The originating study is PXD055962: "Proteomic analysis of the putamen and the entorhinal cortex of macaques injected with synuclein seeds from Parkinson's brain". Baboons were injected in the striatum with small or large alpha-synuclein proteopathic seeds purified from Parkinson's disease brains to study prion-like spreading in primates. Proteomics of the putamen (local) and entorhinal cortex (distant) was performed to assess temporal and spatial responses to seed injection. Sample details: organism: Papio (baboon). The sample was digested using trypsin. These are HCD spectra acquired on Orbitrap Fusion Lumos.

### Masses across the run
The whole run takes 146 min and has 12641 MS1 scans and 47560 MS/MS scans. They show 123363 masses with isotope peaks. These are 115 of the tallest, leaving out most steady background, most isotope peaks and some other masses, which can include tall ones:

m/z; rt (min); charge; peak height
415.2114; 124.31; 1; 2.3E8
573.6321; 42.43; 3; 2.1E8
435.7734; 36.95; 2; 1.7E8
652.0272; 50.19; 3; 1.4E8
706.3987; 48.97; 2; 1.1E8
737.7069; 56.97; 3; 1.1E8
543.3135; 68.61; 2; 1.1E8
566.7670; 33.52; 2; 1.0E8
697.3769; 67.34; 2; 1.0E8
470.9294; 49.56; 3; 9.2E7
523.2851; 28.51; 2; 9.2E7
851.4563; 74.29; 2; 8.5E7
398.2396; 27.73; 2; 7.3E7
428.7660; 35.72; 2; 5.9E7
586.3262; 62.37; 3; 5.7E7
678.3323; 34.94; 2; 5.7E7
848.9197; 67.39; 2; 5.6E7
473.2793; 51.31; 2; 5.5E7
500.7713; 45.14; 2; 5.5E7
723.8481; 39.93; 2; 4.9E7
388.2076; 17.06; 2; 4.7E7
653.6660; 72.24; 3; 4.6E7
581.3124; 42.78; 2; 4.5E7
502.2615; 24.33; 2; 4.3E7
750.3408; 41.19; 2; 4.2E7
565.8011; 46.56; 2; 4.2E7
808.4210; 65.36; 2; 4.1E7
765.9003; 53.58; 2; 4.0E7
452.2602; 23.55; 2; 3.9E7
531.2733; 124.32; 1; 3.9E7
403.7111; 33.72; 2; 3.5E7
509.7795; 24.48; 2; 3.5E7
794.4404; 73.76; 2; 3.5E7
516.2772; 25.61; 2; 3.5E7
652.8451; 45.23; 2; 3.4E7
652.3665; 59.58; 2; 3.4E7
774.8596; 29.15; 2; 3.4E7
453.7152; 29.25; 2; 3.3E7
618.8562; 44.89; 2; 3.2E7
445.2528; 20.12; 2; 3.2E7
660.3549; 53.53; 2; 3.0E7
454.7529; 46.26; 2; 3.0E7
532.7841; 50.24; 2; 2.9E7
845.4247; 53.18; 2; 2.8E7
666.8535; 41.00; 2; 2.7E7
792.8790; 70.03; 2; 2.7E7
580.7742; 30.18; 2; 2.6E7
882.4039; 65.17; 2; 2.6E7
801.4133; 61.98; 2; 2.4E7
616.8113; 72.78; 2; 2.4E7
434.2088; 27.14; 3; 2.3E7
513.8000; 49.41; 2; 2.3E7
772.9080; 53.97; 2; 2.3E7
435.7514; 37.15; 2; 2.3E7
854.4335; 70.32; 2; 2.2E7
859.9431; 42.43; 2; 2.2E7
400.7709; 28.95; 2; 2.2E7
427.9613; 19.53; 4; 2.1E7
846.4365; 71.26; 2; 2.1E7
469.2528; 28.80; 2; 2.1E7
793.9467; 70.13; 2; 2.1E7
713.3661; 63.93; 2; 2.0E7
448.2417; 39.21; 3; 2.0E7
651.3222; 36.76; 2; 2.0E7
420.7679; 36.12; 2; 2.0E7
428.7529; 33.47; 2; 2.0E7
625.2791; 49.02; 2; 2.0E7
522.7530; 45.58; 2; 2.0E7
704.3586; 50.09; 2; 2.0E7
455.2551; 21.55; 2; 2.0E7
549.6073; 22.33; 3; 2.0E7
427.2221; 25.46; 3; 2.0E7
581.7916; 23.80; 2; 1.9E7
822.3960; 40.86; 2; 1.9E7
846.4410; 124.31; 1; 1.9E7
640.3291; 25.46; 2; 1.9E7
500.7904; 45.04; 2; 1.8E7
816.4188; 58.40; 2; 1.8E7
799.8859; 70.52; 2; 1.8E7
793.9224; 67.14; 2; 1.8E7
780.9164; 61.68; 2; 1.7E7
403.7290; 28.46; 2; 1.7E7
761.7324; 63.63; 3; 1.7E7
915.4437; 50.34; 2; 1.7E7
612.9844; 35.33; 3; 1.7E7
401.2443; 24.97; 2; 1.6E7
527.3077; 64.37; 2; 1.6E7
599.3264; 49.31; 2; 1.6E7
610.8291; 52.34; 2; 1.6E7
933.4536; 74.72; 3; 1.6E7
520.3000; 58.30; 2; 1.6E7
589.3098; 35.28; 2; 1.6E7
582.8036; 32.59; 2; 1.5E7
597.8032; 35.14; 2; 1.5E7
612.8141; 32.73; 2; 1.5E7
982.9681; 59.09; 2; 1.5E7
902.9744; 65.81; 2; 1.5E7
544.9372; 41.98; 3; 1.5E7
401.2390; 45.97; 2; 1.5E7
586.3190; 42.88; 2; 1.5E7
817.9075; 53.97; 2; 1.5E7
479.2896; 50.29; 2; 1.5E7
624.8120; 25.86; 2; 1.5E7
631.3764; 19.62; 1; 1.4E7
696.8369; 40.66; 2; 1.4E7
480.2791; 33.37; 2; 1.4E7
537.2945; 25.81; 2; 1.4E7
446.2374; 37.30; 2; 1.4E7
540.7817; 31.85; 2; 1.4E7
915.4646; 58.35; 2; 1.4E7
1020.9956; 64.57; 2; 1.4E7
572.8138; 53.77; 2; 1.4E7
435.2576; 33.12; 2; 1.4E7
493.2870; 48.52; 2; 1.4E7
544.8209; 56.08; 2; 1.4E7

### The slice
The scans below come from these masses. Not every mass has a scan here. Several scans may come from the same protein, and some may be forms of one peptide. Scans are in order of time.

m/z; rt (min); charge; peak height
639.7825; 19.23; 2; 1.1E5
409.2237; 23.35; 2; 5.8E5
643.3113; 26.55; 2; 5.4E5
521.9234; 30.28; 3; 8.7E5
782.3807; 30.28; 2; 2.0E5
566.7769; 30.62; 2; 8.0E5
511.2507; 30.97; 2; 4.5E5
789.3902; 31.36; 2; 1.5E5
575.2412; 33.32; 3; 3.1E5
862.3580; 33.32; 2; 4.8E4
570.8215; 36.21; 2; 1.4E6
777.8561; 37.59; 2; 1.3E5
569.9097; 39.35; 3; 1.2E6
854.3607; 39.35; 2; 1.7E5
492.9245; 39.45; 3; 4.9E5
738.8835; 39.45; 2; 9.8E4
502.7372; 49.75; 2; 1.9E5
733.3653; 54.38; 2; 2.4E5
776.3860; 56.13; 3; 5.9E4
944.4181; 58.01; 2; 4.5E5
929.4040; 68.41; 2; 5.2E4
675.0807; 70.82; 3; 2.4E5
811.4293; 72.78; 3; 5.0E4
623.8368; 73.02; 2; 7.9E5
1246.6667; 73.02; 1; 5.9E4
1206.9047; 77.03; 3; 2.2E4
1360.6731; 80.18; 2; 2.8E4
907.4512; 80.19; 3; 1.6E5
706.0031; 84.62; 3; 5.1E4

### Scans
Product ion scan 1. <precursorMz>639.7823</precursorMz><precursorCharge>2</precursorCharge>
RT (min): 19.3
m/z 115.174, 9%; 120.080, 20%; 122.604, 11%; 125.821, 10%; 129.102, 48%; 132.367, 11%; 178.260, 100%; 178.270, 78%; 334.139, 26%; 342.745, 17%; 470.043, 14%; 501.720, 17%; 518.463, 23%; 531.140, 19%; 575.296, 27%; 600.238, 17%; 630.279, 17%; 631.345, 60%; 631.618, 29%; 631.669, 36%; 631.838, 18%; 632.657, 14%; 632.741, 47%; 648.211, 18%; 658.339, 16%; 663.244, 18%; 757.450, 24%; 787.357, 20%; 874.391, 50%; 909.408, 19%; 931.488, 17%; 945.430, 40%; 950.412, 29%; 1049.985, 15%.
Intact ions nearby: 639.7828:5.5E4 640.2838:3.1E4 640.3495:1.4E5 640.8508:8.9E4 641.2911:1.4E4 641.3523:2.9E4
Ions assigned: 120.08 [imm F], 129.10 [y_1-H2O], 334.14 [b_3], 787.36 [y_7], 874.39 [y_8], 945.43 [y_9]
Proposed sequence: DAFASTSEGHEK
Assignment confidence: fairly high
Other contenders: none in contention
Protein: Family with sequence similarity 169 member A (FAM169A, A0A096MRY1, Papio anubis)

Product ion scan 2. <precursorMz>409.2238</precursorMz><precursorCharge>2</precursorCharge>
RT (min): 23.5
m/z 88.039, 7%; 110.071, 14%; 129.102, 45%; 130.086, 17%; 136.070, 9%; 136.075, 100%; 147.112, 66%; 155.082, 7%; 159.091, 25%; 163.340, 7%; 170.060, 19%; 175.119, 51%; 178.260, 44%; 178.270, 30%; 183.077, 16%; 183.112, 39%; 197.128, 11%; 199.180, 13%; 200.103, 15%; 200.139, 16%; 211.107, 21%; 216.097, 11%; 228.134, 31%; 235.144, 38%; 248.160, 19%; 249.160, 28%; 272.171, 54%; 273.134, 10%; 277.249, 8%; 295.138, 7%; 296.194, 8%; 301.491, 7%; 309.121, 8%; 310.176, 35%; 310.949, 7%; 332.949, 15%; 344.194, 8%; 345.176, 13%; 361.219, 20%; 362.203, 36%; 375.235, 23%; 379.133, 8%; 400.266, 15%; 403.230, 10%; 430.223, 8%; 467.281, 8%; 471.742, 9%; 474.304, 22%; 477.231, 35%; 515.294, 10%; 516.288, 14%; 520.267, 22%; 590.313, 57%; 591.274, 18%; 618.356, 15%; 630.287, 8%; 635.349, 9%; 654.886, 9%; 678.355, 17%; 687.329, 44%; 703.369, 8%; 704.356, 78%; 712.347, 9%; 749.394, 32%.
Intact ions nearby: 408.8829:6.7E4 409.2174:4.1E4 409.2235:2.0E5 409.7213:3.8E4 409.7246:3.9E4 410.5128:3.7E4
Ions assigned: 88.04 [imm D], 129.10 [y_1-H2O], 130.09 [y_1-NH3], 147.11 [y_1], 200.14 [a_2], 211.11 [b_2-NH3], 228.13 [b_2], 248.16 [y_2], 344.19 [y_3-H2O], 345.18 [y_3-NH3], 362.20 [y_3], 477.23 [y_4], 590.31 [y_5], 687.33 [y_6-NH3], 704.36 [y_6]
Proposed sequence: LNLDNTK
Assignment confidence: high
Other contenders: none in contention
Protein: Reticulon (RTN4, A0A096N0R3, Papio anubis)

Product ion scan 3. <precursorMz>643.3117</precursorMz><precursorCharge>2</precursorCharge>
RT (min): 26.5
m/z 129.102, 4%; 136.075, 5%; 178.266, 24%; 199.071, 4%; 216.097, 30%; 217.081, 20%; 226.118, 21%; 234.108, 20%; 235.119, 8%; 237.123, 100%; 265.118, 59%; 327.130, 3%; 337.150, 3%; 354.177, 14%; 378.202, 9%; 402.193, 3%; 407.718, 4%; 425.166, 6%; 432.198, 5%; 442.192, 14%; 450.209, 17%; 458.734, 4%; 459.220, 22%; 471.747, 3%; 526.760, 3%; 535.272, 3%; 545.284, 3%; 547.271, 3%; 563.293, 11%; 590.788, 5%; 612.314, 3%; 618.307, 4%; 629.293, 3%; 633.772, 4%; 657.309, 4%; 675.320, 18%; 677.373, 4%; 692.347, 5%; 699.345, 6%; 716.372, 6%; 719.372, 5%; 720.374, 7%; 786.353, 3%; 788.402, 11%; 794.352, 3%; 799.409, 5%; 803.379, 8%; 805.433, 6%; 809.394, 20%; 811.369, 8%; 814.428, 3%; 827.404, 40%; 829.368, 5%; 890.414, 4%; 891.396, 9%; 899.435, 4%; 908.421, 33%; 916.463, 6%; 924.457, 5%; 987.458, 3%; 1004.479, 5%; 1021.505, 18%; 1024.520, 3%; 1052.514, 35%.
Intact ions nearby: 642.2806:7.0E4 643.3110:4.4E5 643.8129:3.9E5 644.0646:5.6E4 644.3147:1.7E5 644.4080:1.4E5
Ions assigned: 136.08 [imm Y], 216.10 [y_2-H2O], 217.08 [y_2-NH3], 226.12 [int(QP)], 234.11 [y_2], 235.12 [int(PH)], 237.12 [a_2], 265.12 [b_2], 354.18 [int(QPQ)], 378.20 [b_3], 442.19 [y_4-NH3], 450.21 [int(PHSQ)], 459.22 [y_4], 526.76 [b_9^2+], 590.79 [b_10^2+], 612.31 [b_5], 675.32 [int(PHSQPQ)], 699.35 [b_6], 799.41 [a_7], 809.39 [b_7-H2O], 811.37 [y_7], 827.40 [b_7], 890.41 [y_8-H2O], 891.40 [y_8-NH3], 908.42 [y_8], 924.46 [b_8], 1004.48 [y_9-NH3], 1021.51 [y_9], 1024.52 [a_9], 1052.51 [b_9]
Proposed sequence: TYLPHSQPQQS
Assignment confidence: high
Other contenders: none in contention
Protein: ATP synthase complex subunit 8 (ATP8, K9MUQ4, Papio anubis)

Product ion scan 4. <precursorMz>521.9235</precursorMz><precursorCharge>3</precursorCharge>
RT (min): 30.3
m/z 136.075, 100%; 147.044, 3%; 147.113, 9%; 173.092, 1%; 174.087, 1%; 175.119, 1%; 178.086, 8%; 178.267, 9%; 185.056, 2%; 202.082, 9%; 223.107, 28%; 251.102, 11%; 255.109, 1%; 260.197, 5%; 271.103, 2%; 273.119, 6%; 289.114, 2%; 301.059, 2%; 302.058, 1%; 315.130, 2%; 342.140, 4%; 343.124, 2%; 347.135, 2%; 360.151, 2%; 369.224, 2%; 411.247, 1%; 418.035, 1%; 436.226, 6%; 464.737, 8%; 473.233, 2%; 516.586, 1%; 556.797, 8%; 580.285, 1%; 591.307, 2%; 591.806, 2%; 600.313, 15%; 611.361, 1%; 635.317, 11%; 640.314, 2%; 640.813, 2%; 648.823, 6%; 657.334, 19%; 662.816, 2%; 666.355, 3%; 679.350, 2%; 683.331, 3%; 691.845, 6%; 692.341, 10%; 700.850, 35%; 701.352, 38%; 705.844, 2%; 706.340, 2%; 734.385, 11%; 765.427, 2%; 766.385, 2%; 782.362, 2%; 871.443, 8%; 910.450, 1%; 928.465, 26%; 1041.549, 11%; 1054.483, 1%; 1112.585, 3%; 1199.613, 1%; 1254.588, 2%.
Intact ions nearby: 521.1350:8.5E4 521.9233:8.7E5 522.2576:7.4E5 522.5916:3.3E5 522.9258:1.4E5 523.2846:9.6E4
Ions assigned: 136.08 [imm Y], 147.11 [y_1], 174.09 [int(SN-CO)], 202.08 [int(SN)], 223.11 [a_2], 251.10 [b_2], 255.11 [int(NSA-H2O)], 260.20 [y_2], 271.10 [int(SNS-H2O)], 273.12 [int(NSA)], 289.11 [int(SNS)], 347.14 [b_3-H2O], 360.15 [int(SNSA)], 436.23 [y_7^2+], 464.74 [y_8^2+], 556.80 [y_10^2+], 591.31 [y_11-H2O^2+], 591.81 [y_11-H2O^2+ M+1], 600.31 [y_11^2+], 635.32 [y_5], 648.82 [y_12-NH3^2+], 657.33 [y_12^2+], 691.85 [y_13-H2O^2+], 692.34 [y_13-NH3^2+], 700.85 [y_13^2+], 701.35 [y_13^2+ M+1], 734.39 [y_6], 871.44 [y_7], 910.45 [y_8-H2O], 928.47 [y_8], 1041.55 [y_9], 1112.59 [y_10], 1199.61 [y_11]
Proposed sequence: YSNSALGHVNC(cam)TIK
Assignment confidence: high
Other contenders: none in contention
Protein: Reticulon (RTN4, A0A096N0R3, Papio anubis)

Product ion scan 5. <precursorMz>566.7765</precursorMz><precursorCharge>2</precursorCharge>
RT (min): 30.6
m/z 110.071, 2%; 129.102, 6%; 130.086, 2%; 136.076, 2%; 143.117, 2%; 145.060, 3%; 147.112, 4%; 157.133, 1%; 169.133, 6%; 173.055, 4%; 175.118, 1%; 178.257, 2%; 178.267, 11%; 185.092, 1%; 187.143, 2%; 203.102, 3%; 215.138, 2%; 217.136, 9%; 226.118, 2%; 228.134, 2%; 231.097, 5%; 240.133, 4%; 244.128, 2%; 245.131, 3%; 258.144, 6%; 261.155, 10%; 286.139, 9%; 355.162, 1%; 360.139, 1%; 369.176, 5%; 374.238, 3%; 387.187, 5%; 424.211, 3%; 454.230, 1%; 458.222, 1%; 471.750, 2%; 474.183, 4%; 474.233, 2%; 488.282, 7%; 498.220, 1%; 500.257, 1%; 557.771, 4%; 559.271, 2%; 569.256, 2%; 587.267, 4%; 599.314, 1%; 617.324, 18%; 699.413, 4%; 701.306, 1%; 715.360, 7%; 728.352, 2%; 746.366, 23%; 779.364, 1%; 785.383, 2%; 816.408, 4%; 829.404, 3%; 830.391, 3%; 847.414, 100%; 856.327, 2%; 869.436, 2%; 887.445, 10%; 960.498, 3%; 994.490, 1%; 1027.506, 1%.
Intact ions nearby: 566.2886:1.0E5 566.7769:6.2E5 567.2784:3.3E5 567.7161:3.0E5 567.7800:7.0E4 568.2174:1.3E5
Ions assigned: no assignments
Proposed sequence: unassigned

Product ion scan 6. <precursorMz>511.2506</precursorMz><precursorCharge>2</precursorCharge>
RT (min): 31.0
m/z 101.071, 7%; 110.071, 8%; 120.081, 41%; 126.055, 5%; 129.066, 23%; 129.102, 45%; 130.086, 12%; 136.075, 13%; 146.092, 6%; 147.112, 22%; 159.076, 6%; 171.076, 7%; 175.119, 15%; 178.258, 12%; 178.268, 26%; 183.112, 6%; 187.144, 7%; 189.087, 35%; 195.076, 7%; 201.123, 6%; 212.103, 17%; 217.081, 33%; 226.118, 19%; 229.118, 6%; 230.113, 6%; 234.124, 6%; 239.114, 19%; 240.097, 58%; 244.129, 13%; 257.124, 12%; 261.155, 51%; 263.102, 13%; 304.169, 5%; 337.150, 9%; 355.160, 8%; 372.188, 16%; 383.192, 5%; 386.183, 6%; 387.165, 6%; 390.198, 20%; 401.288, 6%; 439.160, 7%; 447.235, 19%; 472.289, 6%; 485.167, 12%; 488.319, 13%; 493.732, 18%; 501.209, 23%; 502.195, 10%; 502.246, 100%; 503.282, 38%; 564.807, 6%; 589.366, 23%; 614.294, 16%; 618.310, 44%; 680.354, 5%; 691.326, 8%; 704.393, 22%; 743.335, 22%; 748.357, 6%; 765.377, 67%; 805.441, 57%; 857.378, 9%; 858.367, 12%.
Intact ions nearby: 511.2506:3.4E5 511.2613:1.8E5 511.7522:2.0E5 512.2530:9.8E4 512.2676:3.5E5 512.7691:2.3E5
Ions assigned: 101.07 [a_1], 120.08 [imm F], 129.10 [y_1-H2O], 130.09 [y_1-NH3], 147.11 [y_1], 201.12 [int(DL-CO)], 229.12 [int(DL)], 239.11 [b_2-H2O], 240.10 [b_2-NH3], 244.13 [y_2-NH3], 257.12 [b_2], 261.16 [y_2], 263.10 [int(FD)], 372.19 [y_3-H2O], 383.19 [y_6^2+], 386.18 [b_3-H2O], 387.17 [b_3-NH3], 390.20 [y_3], 501.21 [b_4-H2O], 502.20 [b_4-NH3], 502.25 [prec-H2O^2+], 503.28 [y_4], 614.29 [b_5-H2O], 618.31 [y_5], 743.34 [b_6-H2O], 748.36 [y_6-NH3], 765.38 [y_6], 857.38 [b_7-H2O], 858.37 [b_7-NH3]
Proposed sequence: QQFDLENK
Assignment confidence: high
Other contenders: none in contention
Protein: Phosphoglucomutase-1 (A0A2I3N9B2, Papio anubis)
Another precursor seems to contribute: SETDTSLIR (2+), giving 175.12 [y_1], 217.08 [b_2], 401.29 [y_3], 488.32 [y_4], 589.37 [y_5], 704.39 [y_6], 805.44 [y_7]

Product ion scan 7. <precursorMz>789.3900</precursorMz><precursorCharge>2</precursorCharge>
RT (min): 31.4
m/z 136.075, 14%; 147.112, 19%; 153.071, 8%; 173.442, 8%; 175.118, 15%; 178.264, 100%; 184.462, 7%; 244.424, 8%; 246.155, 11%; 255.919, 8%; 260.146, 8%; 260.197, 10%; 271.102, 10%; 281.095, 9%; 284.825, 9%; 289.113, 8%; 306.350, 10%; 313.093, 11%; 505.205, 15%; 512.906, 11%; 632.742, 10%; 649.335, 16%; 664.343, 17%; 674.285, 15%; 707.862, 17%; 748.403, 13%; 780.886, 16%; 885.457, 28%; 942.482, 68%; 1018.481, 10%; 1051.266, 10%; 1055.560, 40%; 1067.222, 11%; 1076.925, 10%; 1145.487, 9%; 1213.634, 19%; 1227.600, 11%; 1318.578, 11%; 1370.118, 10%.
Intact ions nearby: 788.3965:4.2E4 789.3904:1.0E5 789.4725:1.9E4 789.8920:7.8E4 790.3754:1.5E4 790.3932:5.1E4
Compared with scan 4, the neutral mass is about 14.02 Da heavier. Recurring here: that scan's y_1 and y_2. Moved by the same mass: that scan's y_5 to 649.34, y_6 to 748.40, y_7 to 885.46, y_8 to 942.48, y_9 to 1055.56.
Ions assigned: 136.08 [imm Y], 147.11 [y_1], 260.20 [y_2], 271.10 [int(SNS-H2O)], 289.11 [int(SNS)], 505.21 [b_5-H2O], 649.34 [y_5], 664.34 [y_12^2+], 707.86 [y_13^2+], 748.40 [y_6], 780.89 [prec-NH3^2+], 885.46 [y_7], 942.48 [y_8], 1055.56 [y_9], 1213.63 [y_11], 1318.58 [b_12]
Proposed sequence: YSNSALGHVNC(pam)TIK
Assignment confidence: medium
Other contenders: none in contention
Protein: Reticulon (RTN4, A0A096N0R3, Papio anubis), if the peptide is right

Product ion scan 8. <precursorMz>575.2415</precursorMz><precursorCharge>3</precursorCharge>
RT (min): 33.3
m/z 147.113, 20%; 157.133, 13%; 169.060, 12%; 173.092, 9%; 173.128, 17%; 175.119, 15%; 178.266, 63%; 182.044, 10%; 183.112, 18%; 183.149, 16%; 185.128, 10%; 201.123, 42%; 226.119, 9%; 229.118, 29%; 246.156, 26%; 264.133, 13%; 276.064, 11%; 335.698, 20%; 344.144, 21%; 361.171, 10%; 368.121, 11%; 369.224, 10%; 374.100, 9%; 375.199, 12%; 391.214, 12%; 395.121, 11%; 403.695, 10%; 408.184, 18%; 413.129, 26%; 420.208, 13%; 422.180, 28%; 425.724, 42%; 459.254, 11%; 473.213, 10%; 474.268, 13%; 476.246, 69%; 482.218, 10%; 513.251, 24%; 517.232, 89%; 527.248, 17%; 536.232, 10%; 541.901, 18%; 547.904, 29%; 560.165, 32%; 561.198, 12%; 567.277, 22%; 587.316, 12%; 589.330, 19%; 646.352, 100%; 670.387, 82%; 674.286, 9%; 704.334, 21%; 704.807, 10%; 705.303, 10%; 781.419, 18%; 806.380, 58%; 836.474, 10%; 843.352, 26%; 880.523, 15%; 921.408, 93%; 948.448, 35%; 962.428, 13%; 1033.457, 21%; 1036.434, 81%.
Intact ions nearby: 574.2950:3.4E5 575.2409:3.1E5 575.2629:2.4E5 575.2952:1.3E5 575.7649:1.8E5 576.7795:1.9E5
Ions assigned: 147.11 [y_1], 169.06 [b_2-H2O], 173.09 [y_3-H2O^2+], 408.18 [y_7-H2O^2+], 413.13 [b_4-H2O], 420.21 [y_4], 517.23 [y_9^2+], 560.17 [b_5-H2O], 567.28 [y_5], 704.33 [y_6], 704.81 [y_12^2+], 705.30 [y_12^2+ M+1], 962.43 [y_8], 1033.46 [y_9]
Proposed sequence: EGEDM(ox)IAEEHFGSEK
Assignment confidence: high
Other contenders: none in contention
Protein: Spectrin beta chain (SPTBN1, A0A096NAR9, Papio anubis)

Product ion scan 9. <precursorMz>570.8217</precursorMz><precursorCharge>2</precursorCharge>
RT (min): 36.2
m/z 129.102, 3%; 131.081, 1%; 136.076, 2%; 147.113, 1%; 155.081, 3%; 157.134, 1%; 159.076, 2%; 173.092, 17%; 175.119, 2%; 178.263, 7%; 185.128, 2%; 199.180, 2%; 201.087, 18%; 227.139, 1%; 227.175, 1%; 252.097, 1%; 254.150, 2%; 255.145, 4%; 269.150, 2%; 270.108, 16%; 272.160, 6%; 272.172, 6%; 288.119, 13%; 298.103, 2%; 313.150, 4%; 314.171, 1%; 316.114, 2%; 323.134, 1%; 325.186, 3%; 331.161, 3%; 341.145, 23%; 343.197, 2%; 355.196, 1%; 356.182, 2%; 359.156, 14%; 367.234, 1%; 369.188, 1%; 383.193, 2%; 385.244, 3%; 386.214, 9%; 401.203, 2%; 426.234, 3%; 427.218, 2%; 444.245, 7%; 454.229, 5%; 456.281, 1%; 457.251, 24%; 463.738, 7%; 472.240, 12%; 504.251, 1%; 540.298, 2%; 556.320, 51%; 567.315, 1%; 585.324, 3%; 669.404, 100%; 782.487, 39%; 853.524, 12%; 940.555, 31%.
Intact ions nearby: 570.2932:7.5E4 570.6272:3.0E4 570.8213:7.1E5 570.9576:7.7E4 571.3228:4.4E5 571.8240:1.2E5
Ions assigned: 131.08 [int(SA-CO)], 157.13 [int(AI-CO)], 159.08 [int(SA)], 173.09 [a_2], 175.12 [y_1], 185.13 [int(AI)], 199.18 [int(II-CO)], 201.09 [b_2], 227.18 [int(II)], 254.15 [int(SAI-H2O)], 255.15 [y_2-NH3], 270.11 [b_3-H2O], 272.16 [int(SAI)], 272.17 [y_2], 288.12 [b_3], 331.16 [a_4], 341.15 [b_4-H2O], 359.16 [b_4], 369.19 [y_3-NH3], 385.24 [int(SAII)], 386.21 [y_3], 401.20 [int(ESAI)], 444.25 [a_5], 454.23 [b_5-H2O], 457.25 [y_4], 472.24 [b_5], 556.32 [y_5], 567.32 [b_6-H2O], 585.32 [b_6], 669.40 [y_6], 782.49 [y_7], 853.52 [y_8], 940.56 [y_9]
Proposed sequence: AESAIIVANPR
Assignment confidence: high
Other contenders: none in contention
Protein: Reticulon (RTN4, A0A096N0R3, Papio anubis)

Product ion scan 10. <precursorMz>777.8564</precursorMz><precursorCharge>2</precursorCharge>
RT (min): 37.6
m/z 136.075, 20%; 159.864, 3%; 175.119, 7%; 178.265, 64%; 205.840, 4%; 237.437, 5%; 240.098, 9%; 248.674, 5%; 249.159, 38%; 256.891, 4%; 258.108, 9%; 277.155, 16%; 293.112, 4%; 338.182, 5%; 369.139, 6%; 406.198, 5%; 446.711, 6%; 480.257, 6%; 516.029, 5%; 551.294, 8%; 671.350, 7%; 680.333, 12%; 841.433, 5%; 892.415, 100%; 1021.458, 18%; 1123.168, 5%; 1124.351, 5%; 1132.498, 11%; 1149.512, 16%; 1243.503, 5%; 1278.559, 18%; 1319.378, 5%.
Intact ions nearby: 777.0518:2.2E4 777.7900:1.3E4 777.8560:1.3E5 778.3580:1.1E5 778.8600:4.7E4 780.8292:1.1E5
Ions assigned: 136.08 [imm Y], 175.12 [y_1], 240.10 [int(EQ-H2O)], 249.16 [a_2], 258.11 [int(EQ)], 277.16 [b_2], 293.11 [int(YE)], 338.18 [y_2], 406.20 [b_3], 446.71 [y_8^2+], 480.26 [y_4], 551.29 [y_5], 680.33 [y_6], 892.42 [y_8], 1021.46 [y_9], 1132.50 [y_10-NH3], 1149.51 [y_10], 1278.56 [y_11]
Proposed sequence: LYEQEPDEAAAYR
Assignment confidence: high
Other contenders: none in contention
Protein: Amyloid beta protein binding family A member 1 (APBA1, A0A096P1Q2, Papio anubis)

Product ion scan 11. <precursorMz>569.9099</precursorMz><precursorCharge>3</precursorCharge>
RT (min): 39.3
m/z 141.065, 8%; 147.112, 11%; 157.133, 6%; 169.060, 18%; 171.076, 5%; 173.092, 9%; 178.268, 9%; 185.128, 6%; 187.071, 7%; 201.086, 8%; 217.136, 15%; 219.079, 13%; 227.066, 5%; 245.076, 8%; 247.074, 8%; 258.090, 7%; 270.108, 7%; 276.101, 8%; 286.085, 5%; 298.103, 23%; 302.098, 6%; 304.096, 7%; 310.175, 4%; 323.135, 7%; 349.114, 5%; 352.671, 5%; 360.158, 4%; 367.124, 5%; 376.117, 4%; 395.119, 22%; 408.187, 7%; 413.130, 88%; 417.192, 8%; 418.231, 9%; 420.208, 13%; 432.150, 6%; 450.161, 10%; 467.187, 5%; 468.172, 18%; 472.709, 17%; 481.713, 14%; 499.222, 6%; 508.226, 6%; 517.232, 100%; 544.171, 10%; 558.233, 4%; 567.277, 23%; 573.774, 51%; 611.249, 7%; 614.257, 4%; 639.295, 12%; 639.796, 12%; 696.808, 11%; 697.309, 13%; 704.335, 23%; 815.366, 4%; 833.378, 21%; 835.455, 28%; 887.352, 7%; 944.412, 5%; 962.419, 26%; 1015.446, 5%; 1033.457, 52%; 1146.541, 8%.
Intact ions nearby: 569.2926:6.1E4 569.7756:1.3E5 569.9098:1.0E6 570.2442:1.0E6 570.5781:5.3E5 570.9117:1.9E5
Compared with scan 8, the neutral mass is about 15.99 Da lighter. Shared peaks include scan 8's y_1, y_4, y_5, y_6, y_8, y_9 and y_9^2+. Moved by the same mass, divided by the ion's charge: scan 8's y_12^2+ to 696.81.
Ions assigned: 147.11 [y_1], 157.13 [int(IA-CO)], 169.06 [b_2-H2O], 173.09 [y_3-H2O^2+], 185.13 [int(IA)], 187.07 [b_2], 201.09 [int(AE)], 219.08 [int(DM-CO)], 227.07 [int(ED-H2O)], 245.08 [int(ED)], 247.07 [int(DM)], 298.10 [b_3-H2O], 302.10 [int(GED)], 352.67 [y_6^2+], 360.16 [int(DMI)], 376.12 [int(EDM)], 408.19 [y_7-H2O^2+], 413.13 [b_4-H2O], 417.19 [y_7^2+], 420.21 [y_4], 467.19 [int(AEEH)], 472.71 [y_8-H2O^2+], 481.71 [y_8^2+], 508.23 [y_9-H2O^2+], 517.23 [y_9^2+], 544.17 [b_5-H2O], 567.28 [y_5], 573.77 [y_10^2+], 639.30 [y_11^2+], 639.80 [y_11^2+ M+1], 696.81 [y_12^2+], 697.31 [y_12^2+ M+1], 704.34 [y_6], 815.37 [y_7-H2O], 833.38 [y_7], 944.41 [y_8-H2O], 962.42 [y_8], 1015.45 [y_9-H2O], 1033.46 [y_9], 1146.54 [y_10]
Proposed sequence: EGEDMIAEEHFGSEK
Assignment confidence: high
Other contenders: none in contention
Protein: Spectrin beta chain (SPTBN1, A0A096NAR9, Papio anubis)

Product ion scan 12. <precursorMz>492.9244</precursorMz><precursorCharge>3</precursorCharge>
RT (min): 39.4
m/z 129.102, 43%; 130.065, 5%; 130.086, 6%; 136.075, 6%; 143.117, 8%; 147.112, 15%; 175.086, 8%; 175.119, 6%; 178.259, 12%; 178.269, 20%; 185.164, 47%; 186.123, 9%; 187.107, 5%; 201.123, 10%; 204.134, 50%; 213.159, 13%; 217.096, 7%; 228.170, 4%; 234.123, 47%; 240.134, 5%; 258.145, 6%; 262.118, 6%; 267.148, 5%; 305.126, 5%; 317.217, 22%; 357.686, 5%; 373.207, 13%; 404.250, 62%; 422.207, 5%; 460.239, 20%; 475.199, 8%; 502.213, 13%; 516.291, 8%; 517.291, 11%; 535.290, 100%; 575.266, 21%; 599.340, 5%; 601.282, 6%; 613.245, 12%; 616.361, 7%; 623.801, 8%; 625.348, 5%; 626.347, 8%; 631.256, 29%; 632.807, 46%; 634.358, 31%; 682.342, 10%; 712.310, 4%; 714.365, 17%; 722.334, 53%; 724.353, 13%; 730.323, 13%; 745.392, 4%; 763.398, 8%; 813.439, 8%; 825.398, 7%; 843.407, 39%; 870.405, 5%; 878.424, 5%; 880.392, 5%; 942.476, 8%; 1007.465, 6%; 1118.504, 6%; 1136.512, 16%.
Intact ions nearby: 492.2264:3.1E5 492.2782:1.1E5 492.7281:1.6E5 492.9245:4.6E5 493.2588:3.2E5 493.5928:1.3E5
Ions assigned: 129.10 [y_1-H2O], 130.09 [y_1-NH3], 147.11 [y_1], 185.16 [a_2], 186.12 [y_2-H2O], 187.11 [y_2-NH3], 201.12 [int(SL)], 204.13 [y_2], 213.16 [b_2], 228.17 [int(VK)], 240.13 [int(KE-H2O)], 258.15 [int(KE)], 317.22 [y_3], 357.69 [b_6^2+], 404.25 [y_4], 422.21 [b_7^2+], 502.21 [int(KEED)], 535.29 [y_5], 599.34 [b_5], 623.80 [y_11-H2O^2+], 632.81 [y_11^2+], 634.36 [y_6], 682.34 [y_12^2+], 714.37 [b_6], 745.39 [y_7-H2O], 763.40 [y_7], 825.40 [b_7-H2O], 843.41 [b_7], 878.42 [y_8], 942.48 [b_8], 1007.47 [y_9], 1118.50 [y_10-H2O], 1136.51 [y_10]
Proposed sequence: LVKEEDEVMSLGK
Assignment confidence: high
Other contenders: none in contention
Protein: Reticulon (RTN4, A0A096N0R3, Papio anubis)
Another precursor seems to contribute: NFFDSPEK (2+), giving 262.12 [b_2], 373.21 [y_3], 460.24 [y_4], 575.27 [y_5], 722.33 [y_6]

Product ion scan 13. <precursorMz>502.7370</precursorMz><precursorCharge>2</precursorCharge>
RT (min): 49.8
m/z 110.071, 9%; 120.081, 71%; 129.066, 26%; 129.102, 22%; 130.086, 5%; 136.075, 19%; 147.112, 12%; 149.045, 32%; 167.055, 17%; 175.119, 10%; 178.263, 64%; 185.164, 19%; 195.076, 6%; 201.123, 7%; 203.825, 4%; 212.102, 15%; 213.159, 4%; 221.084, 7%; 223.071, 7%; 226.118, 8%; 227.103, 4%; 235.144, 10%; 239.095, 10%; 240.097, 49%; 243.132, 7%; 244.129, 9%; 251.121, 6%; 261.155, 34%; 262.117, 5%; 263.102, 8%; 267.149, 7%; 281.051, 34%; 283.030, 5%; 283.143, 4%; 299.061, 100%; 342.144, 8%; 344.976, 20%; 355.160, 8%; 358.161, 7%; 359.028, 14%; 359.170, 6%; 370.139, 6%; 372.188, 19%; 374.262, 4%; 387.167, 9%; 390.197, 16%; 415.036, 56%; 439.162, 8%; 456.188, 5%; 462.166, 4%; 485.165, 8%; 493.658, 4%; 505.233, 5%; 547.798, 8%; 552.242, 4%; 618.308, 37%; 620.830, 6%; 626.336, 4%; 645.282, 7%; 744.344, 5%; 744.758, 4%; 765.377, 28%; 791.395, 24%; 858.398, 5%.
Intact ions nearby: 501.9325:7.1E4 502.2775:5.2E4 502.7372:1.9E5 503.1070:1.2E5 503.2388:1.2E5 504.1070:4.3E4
Compared with scan 6, the neutral mass is about 17.03 Da lighter. The peaks in common include that scan's y_1, y_2, y_3, y_5 and y_6. Shifted by that mass: that scan's b_2 to 240.10.
Ions assigned: 120.08 [imm F], 129.10 [y_1-H2O], 130.09 [y_1-NH3], 147.11 [y_1], 212.10 [a_2], 223.07 [b_2-NH3], 240.10 [b_2], 244.13 [y_2-NH3], 261.16 [y_2], 358.16 [int(DLE)], 359.17 [a_3], 370.14 [b_3-NH3], 372.19 [y_3-H2O], 387.17 [b_3], 390.20 [y_3], 485.17 [b_4-NH3], 618.31 [y_5], 765.38 [y_6]
Proposed sequence: (pyro)-QQFDLENK
Assignment confidence: high
Other contenders: none in contention
Protein: Phosphoglucomutase-1 (A0A2I3N9B2, Papio anubis)

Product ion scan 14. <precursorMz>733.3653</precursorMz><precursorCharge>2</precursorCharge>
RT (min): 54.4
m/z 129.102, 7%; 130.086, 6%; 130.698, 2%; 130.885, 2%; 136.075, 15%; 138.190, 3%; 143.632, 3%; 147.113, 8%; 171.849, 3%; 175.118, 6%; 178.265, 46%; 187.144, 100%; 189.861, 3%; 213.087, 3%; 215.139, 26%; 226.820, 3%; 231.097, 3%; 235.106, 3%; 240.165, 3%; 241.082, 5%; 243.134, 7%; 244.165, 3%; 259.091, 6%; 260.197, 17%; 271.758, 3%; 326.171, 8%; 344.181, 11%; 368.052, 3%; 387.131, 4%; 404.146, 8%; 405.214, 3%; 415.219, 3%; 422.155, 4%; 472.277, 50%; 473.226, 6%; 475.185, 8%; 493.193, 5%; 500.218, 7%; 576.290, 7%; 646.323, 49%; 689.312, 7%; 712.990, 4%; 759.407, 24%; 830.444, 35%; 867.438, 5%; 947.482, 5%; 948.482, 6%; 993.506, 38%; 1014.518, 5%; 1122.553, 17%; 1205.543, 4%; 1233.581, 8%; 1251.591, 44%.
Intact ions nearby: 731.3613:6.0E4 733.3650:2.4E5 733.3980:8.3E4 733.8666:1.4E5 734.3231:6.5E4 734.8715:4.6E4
Ions assigned: 129.10 [y_1-H2O], 130.09 [y_1-NH3], 136.08 [imm Y], 147.11 [y_1], 187.14 [a_2], 213.09 [int(PD)], 215.14 [b_2], 231.10 [int(EE-CO)], 235.11 [int(YA)], 241.08 [int(EE-H2O)], 243.13 [int(IE)], 259.09 [int(EE)], 260.20 [y_2], 326.17 [b_3-H2O], 344.18 [b_3], 387.13 [int(C(pam)PD)], 404.15 [int(EEY-H2O)], 422.16 [int(EEY)], 472.28 [y_4], 473.23 [b_4], 493.19 [int(EEYA)], 500.22 [int(IC(pam)PD)], 646.32 [y_5], 689.31 [b_6-H2O], 759.41 [y_6], 830.44 [y_7], 993.51 [y_8], 1122.55 [y_9], 1233.58 [y_10-H2O], 1251.59 [y_10]
Proposed sequence: TIEEYAIC(pam)PDLK
Assignment confidence: fairly high
Other contenders: none in contention
Protein: Phosphoglucomutase-1 (A0A2I3N9B2, Papio anubis)

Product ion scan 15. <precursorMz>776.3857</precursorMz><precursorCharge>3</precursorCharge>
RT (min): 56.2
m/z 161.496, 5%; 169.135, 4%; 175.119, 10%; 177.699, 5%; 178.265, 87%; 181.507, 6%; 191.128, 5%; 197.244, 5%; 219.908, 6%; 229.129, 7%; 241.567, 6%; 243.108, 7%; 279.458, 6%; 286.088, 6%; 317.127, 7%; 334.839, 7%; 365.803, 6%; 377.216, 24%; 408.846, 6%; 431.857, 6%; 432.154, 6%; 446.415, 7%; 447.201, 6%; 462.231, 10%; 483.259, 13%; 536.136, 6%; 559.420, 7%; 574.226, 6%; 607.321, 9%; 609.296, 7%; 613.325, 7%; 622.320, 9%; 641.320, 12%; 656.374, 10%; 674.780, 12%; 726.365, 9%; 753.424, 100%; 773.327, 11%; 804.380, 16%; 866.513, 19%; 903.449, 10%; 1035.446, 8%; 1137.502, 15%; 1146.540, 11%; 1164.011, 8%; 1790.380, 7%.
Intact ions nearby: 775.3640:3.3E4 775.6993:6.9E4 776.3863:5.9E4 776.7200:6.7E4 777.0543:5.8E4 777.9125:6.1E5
Ions assigned: 317.13 [b_3], 377.22 [y_7^2+], 432.15 [int(C(pam)QE)], 447.20 [int(FGNQ)], 574.23 [b_5], 607.32 [int(PPNAQV)], 656.37 [y_6], 753.42 [y_7], 773.33 [b_7], 866.51 [y_8]
Proposed sequence: AAC(pam)QEAQEFGNQLIPPNAQVK
Assignment confidence: low
Other contenders: none in contention
Protein: Acylglycerol kinase, mitochondrial (AGK, A0A096NFB7, Papio anubis), if the peptide is right

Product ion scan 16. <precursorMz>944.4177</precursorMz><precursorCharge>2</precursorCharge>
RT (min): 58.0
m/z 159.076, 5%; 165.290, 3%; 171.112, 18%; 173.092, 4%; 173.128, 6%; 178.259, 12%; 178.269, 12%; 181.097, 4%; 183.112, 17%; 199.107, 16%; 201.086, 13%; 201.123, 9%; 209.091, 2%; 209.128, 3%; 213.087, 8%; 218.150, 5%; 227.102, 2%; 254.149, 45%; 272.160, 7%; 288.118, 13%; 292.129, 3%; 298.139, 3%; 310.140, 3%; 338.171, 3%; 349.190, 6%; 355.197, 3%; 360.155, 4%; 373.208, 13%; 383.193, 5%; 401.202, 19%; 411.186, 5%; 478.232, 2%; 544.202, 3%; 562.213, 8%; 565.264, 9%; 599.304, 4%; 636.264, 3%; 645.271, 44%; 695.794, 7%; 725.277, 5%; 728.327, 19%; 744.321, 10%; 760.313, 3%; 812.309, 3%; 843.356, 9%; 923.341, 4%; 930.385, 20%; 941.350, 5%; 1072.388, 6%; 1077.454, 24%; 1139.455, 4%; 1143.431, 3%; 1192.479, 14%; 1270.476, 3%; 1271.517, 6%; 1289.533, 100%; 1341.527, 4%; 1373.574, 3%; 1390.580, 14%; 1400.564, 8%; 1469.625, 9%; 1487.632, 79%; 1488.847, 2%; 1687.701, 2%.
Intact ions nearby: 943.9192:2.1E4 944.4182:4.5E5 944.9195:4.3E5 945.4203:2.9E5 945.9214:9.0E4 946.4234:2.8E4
Ions assigned: 159.08 [int(SA)], 171.11 [int(PT-CO)], 173.09 [int(AE-CO)], 173.13 [a_2], 181.10 [int(PT-H2O)], 183.11 [b_2-H2O], 199.11 [int(PT)], 201.09 [int(AE)], 201.12 [b_2], 209.09 [int(EP-H2O)], 213.09 [int(PD)], 218.15 [y_2], 227.10 [int(EP)], 254.15 [b_3-H2O], 272.16 [b_3], 288.12 [int(SAE)], 298.14 [int(AEP)], 349.19 [y_3], 360.16 [int(PDF)], 373.21 [a_4], 383.19 [b_4-H2O], 401.20 [b_4], 411.19 [int(PTPD)], 478.23 [y_4], 562.21 [int(PDFSD)], 565.26 [y_5], 599.30 [b_6], 636.26 [y_11-H2O^2+], 645.27 [y_11^2+], 695.79 [y_12^2+], 725.28 [int(PDFSDY)], 728.33 [y_6], 744.32 [y_13^2+], 843.36 [y_7], 930.39 [y_8], 1077.45 [y_9], 1192.48 [y_10], 1271.52 [y_11-H2O], 1289.53 [y_11], 1390.58 [y_12], 1469.63 [y_13-H2O], 1487.63 [y_13], 1687.70 [y_15]
Proposed sequence: LSAEPTPDFSDYSEMAK
Assignment confidence: high
Other contenders: none in contention
Protein: Reticulon (RTN4, A0A096N0R3, Papio anubis)

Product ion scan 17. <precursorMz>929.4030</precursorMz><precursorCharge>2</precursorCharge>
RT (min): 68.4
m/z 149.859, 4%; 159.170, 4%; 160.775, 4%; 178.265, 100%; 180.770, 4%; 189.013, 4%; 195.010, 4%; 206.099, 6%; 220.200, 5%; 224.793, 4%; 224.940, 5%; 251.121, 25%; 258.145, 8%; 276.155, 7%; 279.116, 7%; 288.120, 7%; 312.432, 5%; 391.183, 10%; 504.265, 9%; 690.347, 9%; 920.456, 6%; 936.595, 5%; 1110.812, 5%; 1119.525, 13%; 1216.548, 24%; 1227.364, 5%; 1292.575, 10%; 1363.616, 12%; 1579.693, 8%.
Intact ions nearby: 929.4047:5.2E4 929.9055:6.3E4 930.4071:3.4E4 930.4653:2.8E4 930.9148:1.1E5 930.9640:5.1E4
Ions assigned: no assignments
Proposed sequence: unknown

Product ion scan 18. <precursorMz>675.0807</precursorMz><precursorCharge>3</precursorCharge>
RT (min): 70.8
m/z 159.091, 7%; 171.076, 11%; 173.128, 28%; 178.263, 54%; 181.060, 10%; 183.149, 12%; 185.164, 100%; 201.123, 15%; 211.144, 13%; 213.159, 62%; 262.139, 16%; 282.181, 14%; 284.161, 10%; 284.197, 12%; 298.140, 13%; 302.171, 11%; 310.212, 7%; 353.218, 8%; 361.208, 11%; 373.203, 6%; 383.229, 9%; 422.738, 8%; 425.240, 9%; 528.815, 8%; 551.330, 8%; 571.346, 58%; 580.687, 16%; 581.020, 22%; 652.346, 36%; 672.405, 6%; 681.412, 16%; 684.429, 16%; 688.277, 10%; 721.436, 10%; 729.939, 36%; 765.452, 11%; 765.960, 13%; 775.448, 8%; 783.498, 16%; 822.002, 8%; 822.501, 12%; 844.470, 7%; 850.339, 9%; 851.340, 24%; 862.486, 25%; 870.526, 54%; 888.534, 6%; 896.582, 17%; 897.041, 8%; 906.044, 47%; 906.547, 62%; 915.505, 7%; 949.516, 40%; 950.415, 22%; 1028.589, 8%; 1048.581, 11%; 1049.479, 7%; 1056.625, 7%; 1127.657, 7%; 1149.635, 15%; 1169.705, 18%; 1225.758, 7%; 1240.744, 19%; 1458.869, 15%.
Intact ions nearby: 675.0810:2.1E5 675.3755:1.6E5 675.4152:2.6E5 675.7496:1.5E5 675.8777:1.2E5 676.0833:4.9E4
Ions assigned: 183.15 [int(PL-CO)], 185.16 [a_2], 211.14 [int(PL)], 213.16 [b_2], 262.14 [y_2], 282.18 [int(APL)], 284.20 [b_3], 310.21 [int(VIP)], 353.22 [int(APLA)], 361.21 [y_3], 425.24 [int(PLVD)], 571.35 [y_5], 580.69 [y_16^3+], 581.02 [y_16^3+ M+1], 672.41 [y_12-H2O^2+], 681.41 [y_12^2+], 684.43 [y_6], 729.94 [y_13^2+], 765.45 [y_14^2+], 765.96 [y_14^2+ M+1], 783.50 [y_7], 822.00 [y_15^2+], 822.50 [y_15^2+ M+1], 870.53 [y_16^2+], 896.58 [y_8], 897.04 [y_17-H2O^2+], 906.04 [y_17^2+], 906.55 [y_17^2+ M+1], 1028.59 [b_10], 1127.66 [b_11], 1240.74 [b_12], 1458.87 [y_13]
Proposed sequence: LVAPLAPHTQVLVIPLVDK
Assignment confidence: high
Other contenders: none in contention
Protein: Phosphodiesterase (PDE2A, A0A2I3MVC2, Papio anubis)
Another precursor seems to contribute: SITVSPIPFFNK (2+), giving 201.12 [b_2], 302.17 [b_3], 652.35 [y_5], 862.49 [y_7], 949.52 [y_8], 1048.58 [y_9], 1149.64 [y_10]

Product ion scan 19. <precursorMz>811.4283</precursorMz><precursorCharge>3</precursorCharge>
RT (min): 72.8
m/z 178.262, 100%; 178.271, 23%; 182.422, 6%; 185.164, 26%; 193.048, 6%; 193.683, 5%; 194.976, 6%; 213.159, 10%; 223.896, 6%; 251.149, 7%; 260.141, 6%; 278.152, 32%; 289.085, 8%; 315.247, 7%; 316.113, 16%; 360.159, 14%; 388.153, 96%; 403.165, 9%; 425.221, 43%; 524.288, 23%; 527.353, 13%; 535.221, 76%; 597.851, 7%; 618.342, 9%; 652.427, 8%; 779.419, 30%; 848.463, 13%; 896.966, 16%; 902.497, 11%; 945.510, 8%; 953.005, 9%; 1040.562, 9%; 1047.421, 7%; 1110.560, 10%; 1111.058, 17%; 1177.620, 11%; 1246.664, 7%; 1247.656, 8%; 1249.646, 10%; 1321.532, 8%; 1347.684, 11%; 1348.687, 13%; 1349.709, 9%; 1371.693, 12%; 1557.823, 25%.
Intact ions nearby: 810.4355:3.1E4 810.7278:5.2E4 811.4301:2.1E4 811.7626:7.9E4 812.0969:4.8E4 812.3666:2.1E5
Ions assigned: 185.16 [a_2], 213.16 [b_2], 260.14 [y_4^2+], 618.34 [y_5], 779.42 [y_14^2+], 902.50 [y_8], 953.01 [y_17^2+], 1110.56 [y_20^2+], 1111.06 [y_20^2+ M+1], 1347.68 [y_12], 1348.69 [y_12 M+1], 1557.82 [y_14]
Proposed sequence: VLGEEISFPLTGC(pam)LGQVVEDKK
Assignment confidence: very low
Other contenders: none in contention
Protein: Phosphodiesterase (PDE2A, A0A2I3MVC2, Papio anubis), if the peptide is right

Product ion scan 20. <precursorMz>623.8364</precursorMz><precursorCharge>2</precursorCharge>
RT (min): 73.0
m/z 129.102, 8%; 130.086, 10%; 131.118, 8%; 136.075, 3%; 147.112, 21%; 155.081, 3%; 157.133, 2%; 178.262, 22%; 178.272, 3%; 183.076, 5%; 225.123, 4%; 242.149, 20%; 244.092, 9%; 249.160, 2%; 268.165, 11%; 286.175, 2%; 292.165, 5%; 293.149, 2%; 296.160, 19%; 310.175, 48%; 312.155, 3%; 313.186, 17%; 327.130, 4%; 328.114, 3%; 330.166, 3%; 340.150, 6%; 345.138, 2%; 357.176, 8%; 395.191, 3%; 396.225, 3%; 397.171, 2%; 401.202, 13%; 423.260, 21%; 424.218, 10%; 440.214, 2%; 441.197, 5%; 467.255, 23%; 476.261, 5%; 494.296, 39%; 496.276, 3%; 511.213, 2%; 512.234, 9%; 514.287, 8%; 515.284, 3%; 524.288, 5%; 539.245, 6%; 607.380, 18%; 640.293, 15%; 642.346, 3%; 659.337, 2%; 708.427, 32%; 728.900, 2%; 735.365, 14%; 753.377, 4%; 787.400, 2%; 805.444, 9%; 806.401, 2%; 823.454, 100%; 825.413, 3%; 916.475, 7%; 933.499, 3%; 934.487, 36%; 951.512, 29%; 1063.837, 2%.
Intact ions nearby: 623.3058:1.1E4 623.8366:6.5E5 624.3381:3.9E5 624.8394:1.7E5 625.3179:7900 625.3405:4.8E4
Ions assigned: 129.10 [y_1-H2O], 130.09 [y_1-NH3], 136.08 [imm Y], 147.11 [y_1], 155.08 [a_2], 183.08 [b_2], 242.15 [int(LQ)], 244.09 [int(QD)], 268.17 [a_3], 286.18 [int(TLA)], 292.17 [y_2-H2O], 293.15 [y_2-NH3], 296.16 [b_3], 310.18 [y_2], 312.16 [int(DTL-H2O)], 313.19 [int(ALQ)], 327.13 [int(QDT-H2O)], 330.17 [int(DTL)], 345.14 [int(QDT)], 357.18 [int(LQD)], 396.23 [a_4], 401.20 [int(DTLA)], 423.26 [y_3], 424.22 [b_4], 467.26 [y_8-H2O^2+], 476.26 [y_8^2+], 494.30 [y_4], 524.29 [y_9-NH3^2+], 539.25 [b_5], 607.38 [y_5], 640.29 [b_6], 708.43 [y_6], 735.37 [b_7-H2O], 753.38 [b_7], 805.44 [y_7-H2O], 806.40 [b_8-H2O], 823.45 [y_7], 933.50 [y_8-H2O], 934.49 [y_8-NH3], 951.51 [y_8]
Proposed sequence: (pyro)-QALQDTLALYK
Assignment confidence: high
Other contenders: none in contention
Protein: Spectrin beta chain (SPTBN1, A0A096NAR9, Papio anubis)

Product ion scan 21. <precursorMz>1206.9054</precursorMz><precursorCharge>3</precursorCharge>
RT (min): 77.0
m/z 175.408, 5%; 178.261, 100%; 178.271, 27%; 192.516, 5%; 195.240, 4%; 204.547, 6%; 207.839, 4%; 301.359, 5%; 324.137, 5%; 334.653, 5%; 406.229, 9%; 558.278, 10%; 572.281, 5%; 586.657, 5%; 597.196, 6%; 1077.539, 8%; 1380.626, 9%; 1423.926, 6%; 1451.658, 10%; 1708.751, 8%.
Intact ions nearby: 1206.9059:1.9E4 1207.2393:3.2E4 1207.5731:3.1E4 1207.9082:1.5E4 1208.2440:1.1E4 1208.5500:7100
Ions assigned: 406.23 [y_4], 558.28 [b_5], 1077.54 [y_10], 1380.63 [y_12], 1451.66 [y_13], 1708.75 [y_15]
Proposed sequence: VTEEVVANM(ox)PEGLTPDLVQEAC(cam)E(me)SELNEVTGTK
Assignment confidence: very low
Other contenders: none in contention
Protein: Reticulon (RTN4, A0A096N0R3, Papio anubis), if the peptide is right

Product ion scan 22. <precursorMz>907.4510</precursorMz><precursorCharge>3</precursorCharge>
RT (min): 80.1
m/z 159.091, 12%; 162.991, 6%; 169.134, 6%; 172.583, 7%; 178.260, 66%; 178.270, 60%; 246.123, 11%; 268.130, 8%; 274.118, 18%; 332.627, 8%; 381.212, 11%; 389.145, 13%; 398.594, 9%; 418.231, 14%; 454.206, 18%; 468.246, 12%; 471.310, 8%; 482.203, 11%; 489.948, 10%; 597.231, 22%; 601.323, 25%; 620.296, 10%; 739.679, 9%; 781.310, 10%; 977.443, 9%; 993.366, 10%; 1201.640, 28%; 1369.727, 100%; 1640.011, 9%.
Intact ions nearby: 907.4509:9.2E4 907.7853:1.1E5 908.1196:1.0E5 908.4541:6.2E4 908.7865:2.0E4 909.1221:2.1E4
Ions assigned: 159.09 [imm W], 246.12 [int(SW-CO)], 268.13 [a_3], 274.12 [int(SW)], 381.21 [int(PSPV)], 389.15 [int(SWD)], 418.23 [y_4], 454.21 [a_4], 468.25 [int(PSPVS)], 482.20 [b_4], 597.23 [b_5], 601.32 [y_13^2+], 781.31 [b_7], 977.44 [b_9], 1201.64 [y_13], 1369.73 [y_15]
Proposed sequence: (pyro)-QPSWDPSPVSSTVPAPSSLSAAAVSPSK
Assignment confidence: fairly high
Other contenders: none in contention
Protein: Reticulon (RTN4, A0A096N0R3, Papio anubis)

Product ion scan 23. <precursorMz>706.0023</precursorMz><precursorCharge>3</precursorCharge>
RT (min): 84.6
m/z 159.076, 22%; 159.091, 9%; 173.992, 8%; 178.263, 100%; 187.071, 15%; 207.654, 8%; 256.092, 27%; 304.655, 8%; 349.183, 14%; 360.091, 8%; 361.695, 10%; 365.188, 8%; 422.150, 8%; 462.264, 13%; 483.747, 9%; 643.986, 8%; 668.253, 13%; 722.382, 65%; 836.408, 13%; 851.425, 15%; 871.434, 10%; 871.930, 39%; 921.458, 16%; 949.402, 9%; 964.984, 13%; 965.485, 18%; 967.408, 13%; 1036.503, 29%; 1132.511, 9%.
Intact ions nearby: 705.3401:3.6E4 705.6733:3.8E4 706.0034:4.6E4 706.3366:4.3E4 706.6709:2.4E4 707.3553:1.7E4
Ions assigned: 159.08 [a_2], 159.09 [imm W], 187.07 [b_2], 256.09 [b_3-H2O], 304.66 [y_5-NH3^2+], 349.18 [y_3], 361.70 [y_6^2+], 462.26 [y_4], 722.38 [y_6], 851.43 [y_7], 949.40 [b_9-H2O], 967.41 [b_9], 1036.50 [y_9]
Proposed sequence: DASVAEAWLLGQEPYLSSR and an aluminium ion in place of three protons (+23.958 Da), position not fixed by the fragments
Assignment confidence: low
Other contenders: none in contention
Protein: Spectrin beta chain (SPTBN1, A0A096NAR9, Papio anubis), if the peptide is right

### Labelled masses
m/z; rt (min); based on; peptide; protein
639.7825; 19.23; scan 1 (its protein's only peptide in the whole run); DAFASTSEGHEK; FAM169A (rests on one peptide)
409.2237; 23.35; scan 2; LNLDNTK; RTN4
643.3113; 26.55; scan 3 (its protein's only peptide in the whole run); TYLPHSQPQQS; ATP8 (rests on one peptide)
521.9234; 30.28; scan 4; YSNSALGHVNC(cam)TIK; RTN4
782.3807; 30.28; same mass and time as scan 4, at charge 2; YSNSALGHVNC(cam)TIK; RTN4
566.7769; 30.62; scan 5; no label; -
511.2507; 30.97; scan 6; QQFDLENK; Phosphoglucomutase-1 (A0A2I3N9B2)
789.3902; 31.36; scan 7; YSNSALGHVNC(pam)TIK (uncertain); RTN4, if the peptide is right
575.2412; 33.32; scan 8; EGEDM(ox)IAEEHFGSEK; SPTBN1
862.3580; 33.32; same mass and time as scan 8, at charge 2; EGEDM(ox)IAEEHFGSEK; SPTBN1
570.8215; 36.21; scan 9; AESAIIVANPR; RTN4
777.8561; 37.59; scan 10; LYEQEPDEAAAYR; APBA1
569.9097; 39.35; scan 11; EGEDMIAEEHFGSEK; SPTBN1
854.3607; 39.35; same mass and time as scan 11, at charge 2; EGEDMIAEEHFGSEK; SPTBN1
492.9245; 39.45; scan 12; LVKEEDEVMSLGK; RTN4
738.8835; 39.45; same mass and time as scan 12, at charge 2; LVKEEDEVMSLGK; RTN4
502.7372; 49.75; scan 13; (pyro)-QQFDLENK; Phosphoglucomutase-1 (A0A2I3N9B2)
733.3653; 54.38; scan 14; TIEEYAIC(pam)PDLK; Phosphoglucomutase-1 (A0A2I3N9B2)
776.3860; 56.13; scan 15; AAC(pam)QEAQEFGNQLIPPNAQVK (only a guess); AGK, if the peptide is right
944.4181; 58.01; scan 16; LSAEPTPDFSDYSEMAK; RTN4
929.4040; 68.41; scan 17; no label; -
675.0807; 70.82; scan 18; LVAPLAPHTQVLVIPLVDK; PDE2A
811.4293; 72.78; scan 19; VLGEEISFPLTGC(pam)LGQVVEDKK (only a guess); PDE2A, if the peptide is right
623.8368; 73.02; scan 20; (pyro)-QALQDTLALYK; SPTBN1
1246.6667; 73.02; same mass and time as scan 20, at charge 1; (pyro)-QALQDTLALYK; SPTBN1
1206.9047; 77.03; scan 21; VTEEVVANM(ox)PEGLTPDLVQEAC(cam)E(me)SELNEVTGTK (only a guess); RTN4, if the peptide is right
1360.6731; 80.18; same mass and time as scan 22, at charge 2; (pyro)-QPSWDPSPVSSTVPAPSSLSAAAVSPSK; RTN4
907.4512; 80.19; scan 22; (pyro)-QPSWDPSPVSSTVPAPSSLSAAAVSPSK; RTN4
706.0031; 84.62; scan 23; DASVAEAWLLGQEPYLSSR and an aluminium ion in place of three protons (+23.958 Da), position not fixed by the fragments (only a guess); SPTBN1, if the peptide is right

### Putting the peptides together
- Scans 2, 4, 9, 12, 16 and 22: 6 peptides of Reticulon (RTN4, A0A096N0R3, Papio anubis). These scans cover residues 106-133, 312-322, 354-366, 709-725, 807-813 and 1093-1106 of its 1194 residues. Scans 7 and 21 may belong here too.
- Scans 6, 13 and 14: 2 peptides of Phosphoglucomutase-1 (A0A2I3N9B2, Papio anubis). These scans cover residues 153-164 and 173-180 of its 585 residues.
- Scans 8, 11 and 20: 2 peptides of Spectrin beta chain (SPTBN1, A0A096NAR9, Papio anubis). These scans cover residues 700-714 and 843-853 of its 2364 residues. Scan 23 may belong here too.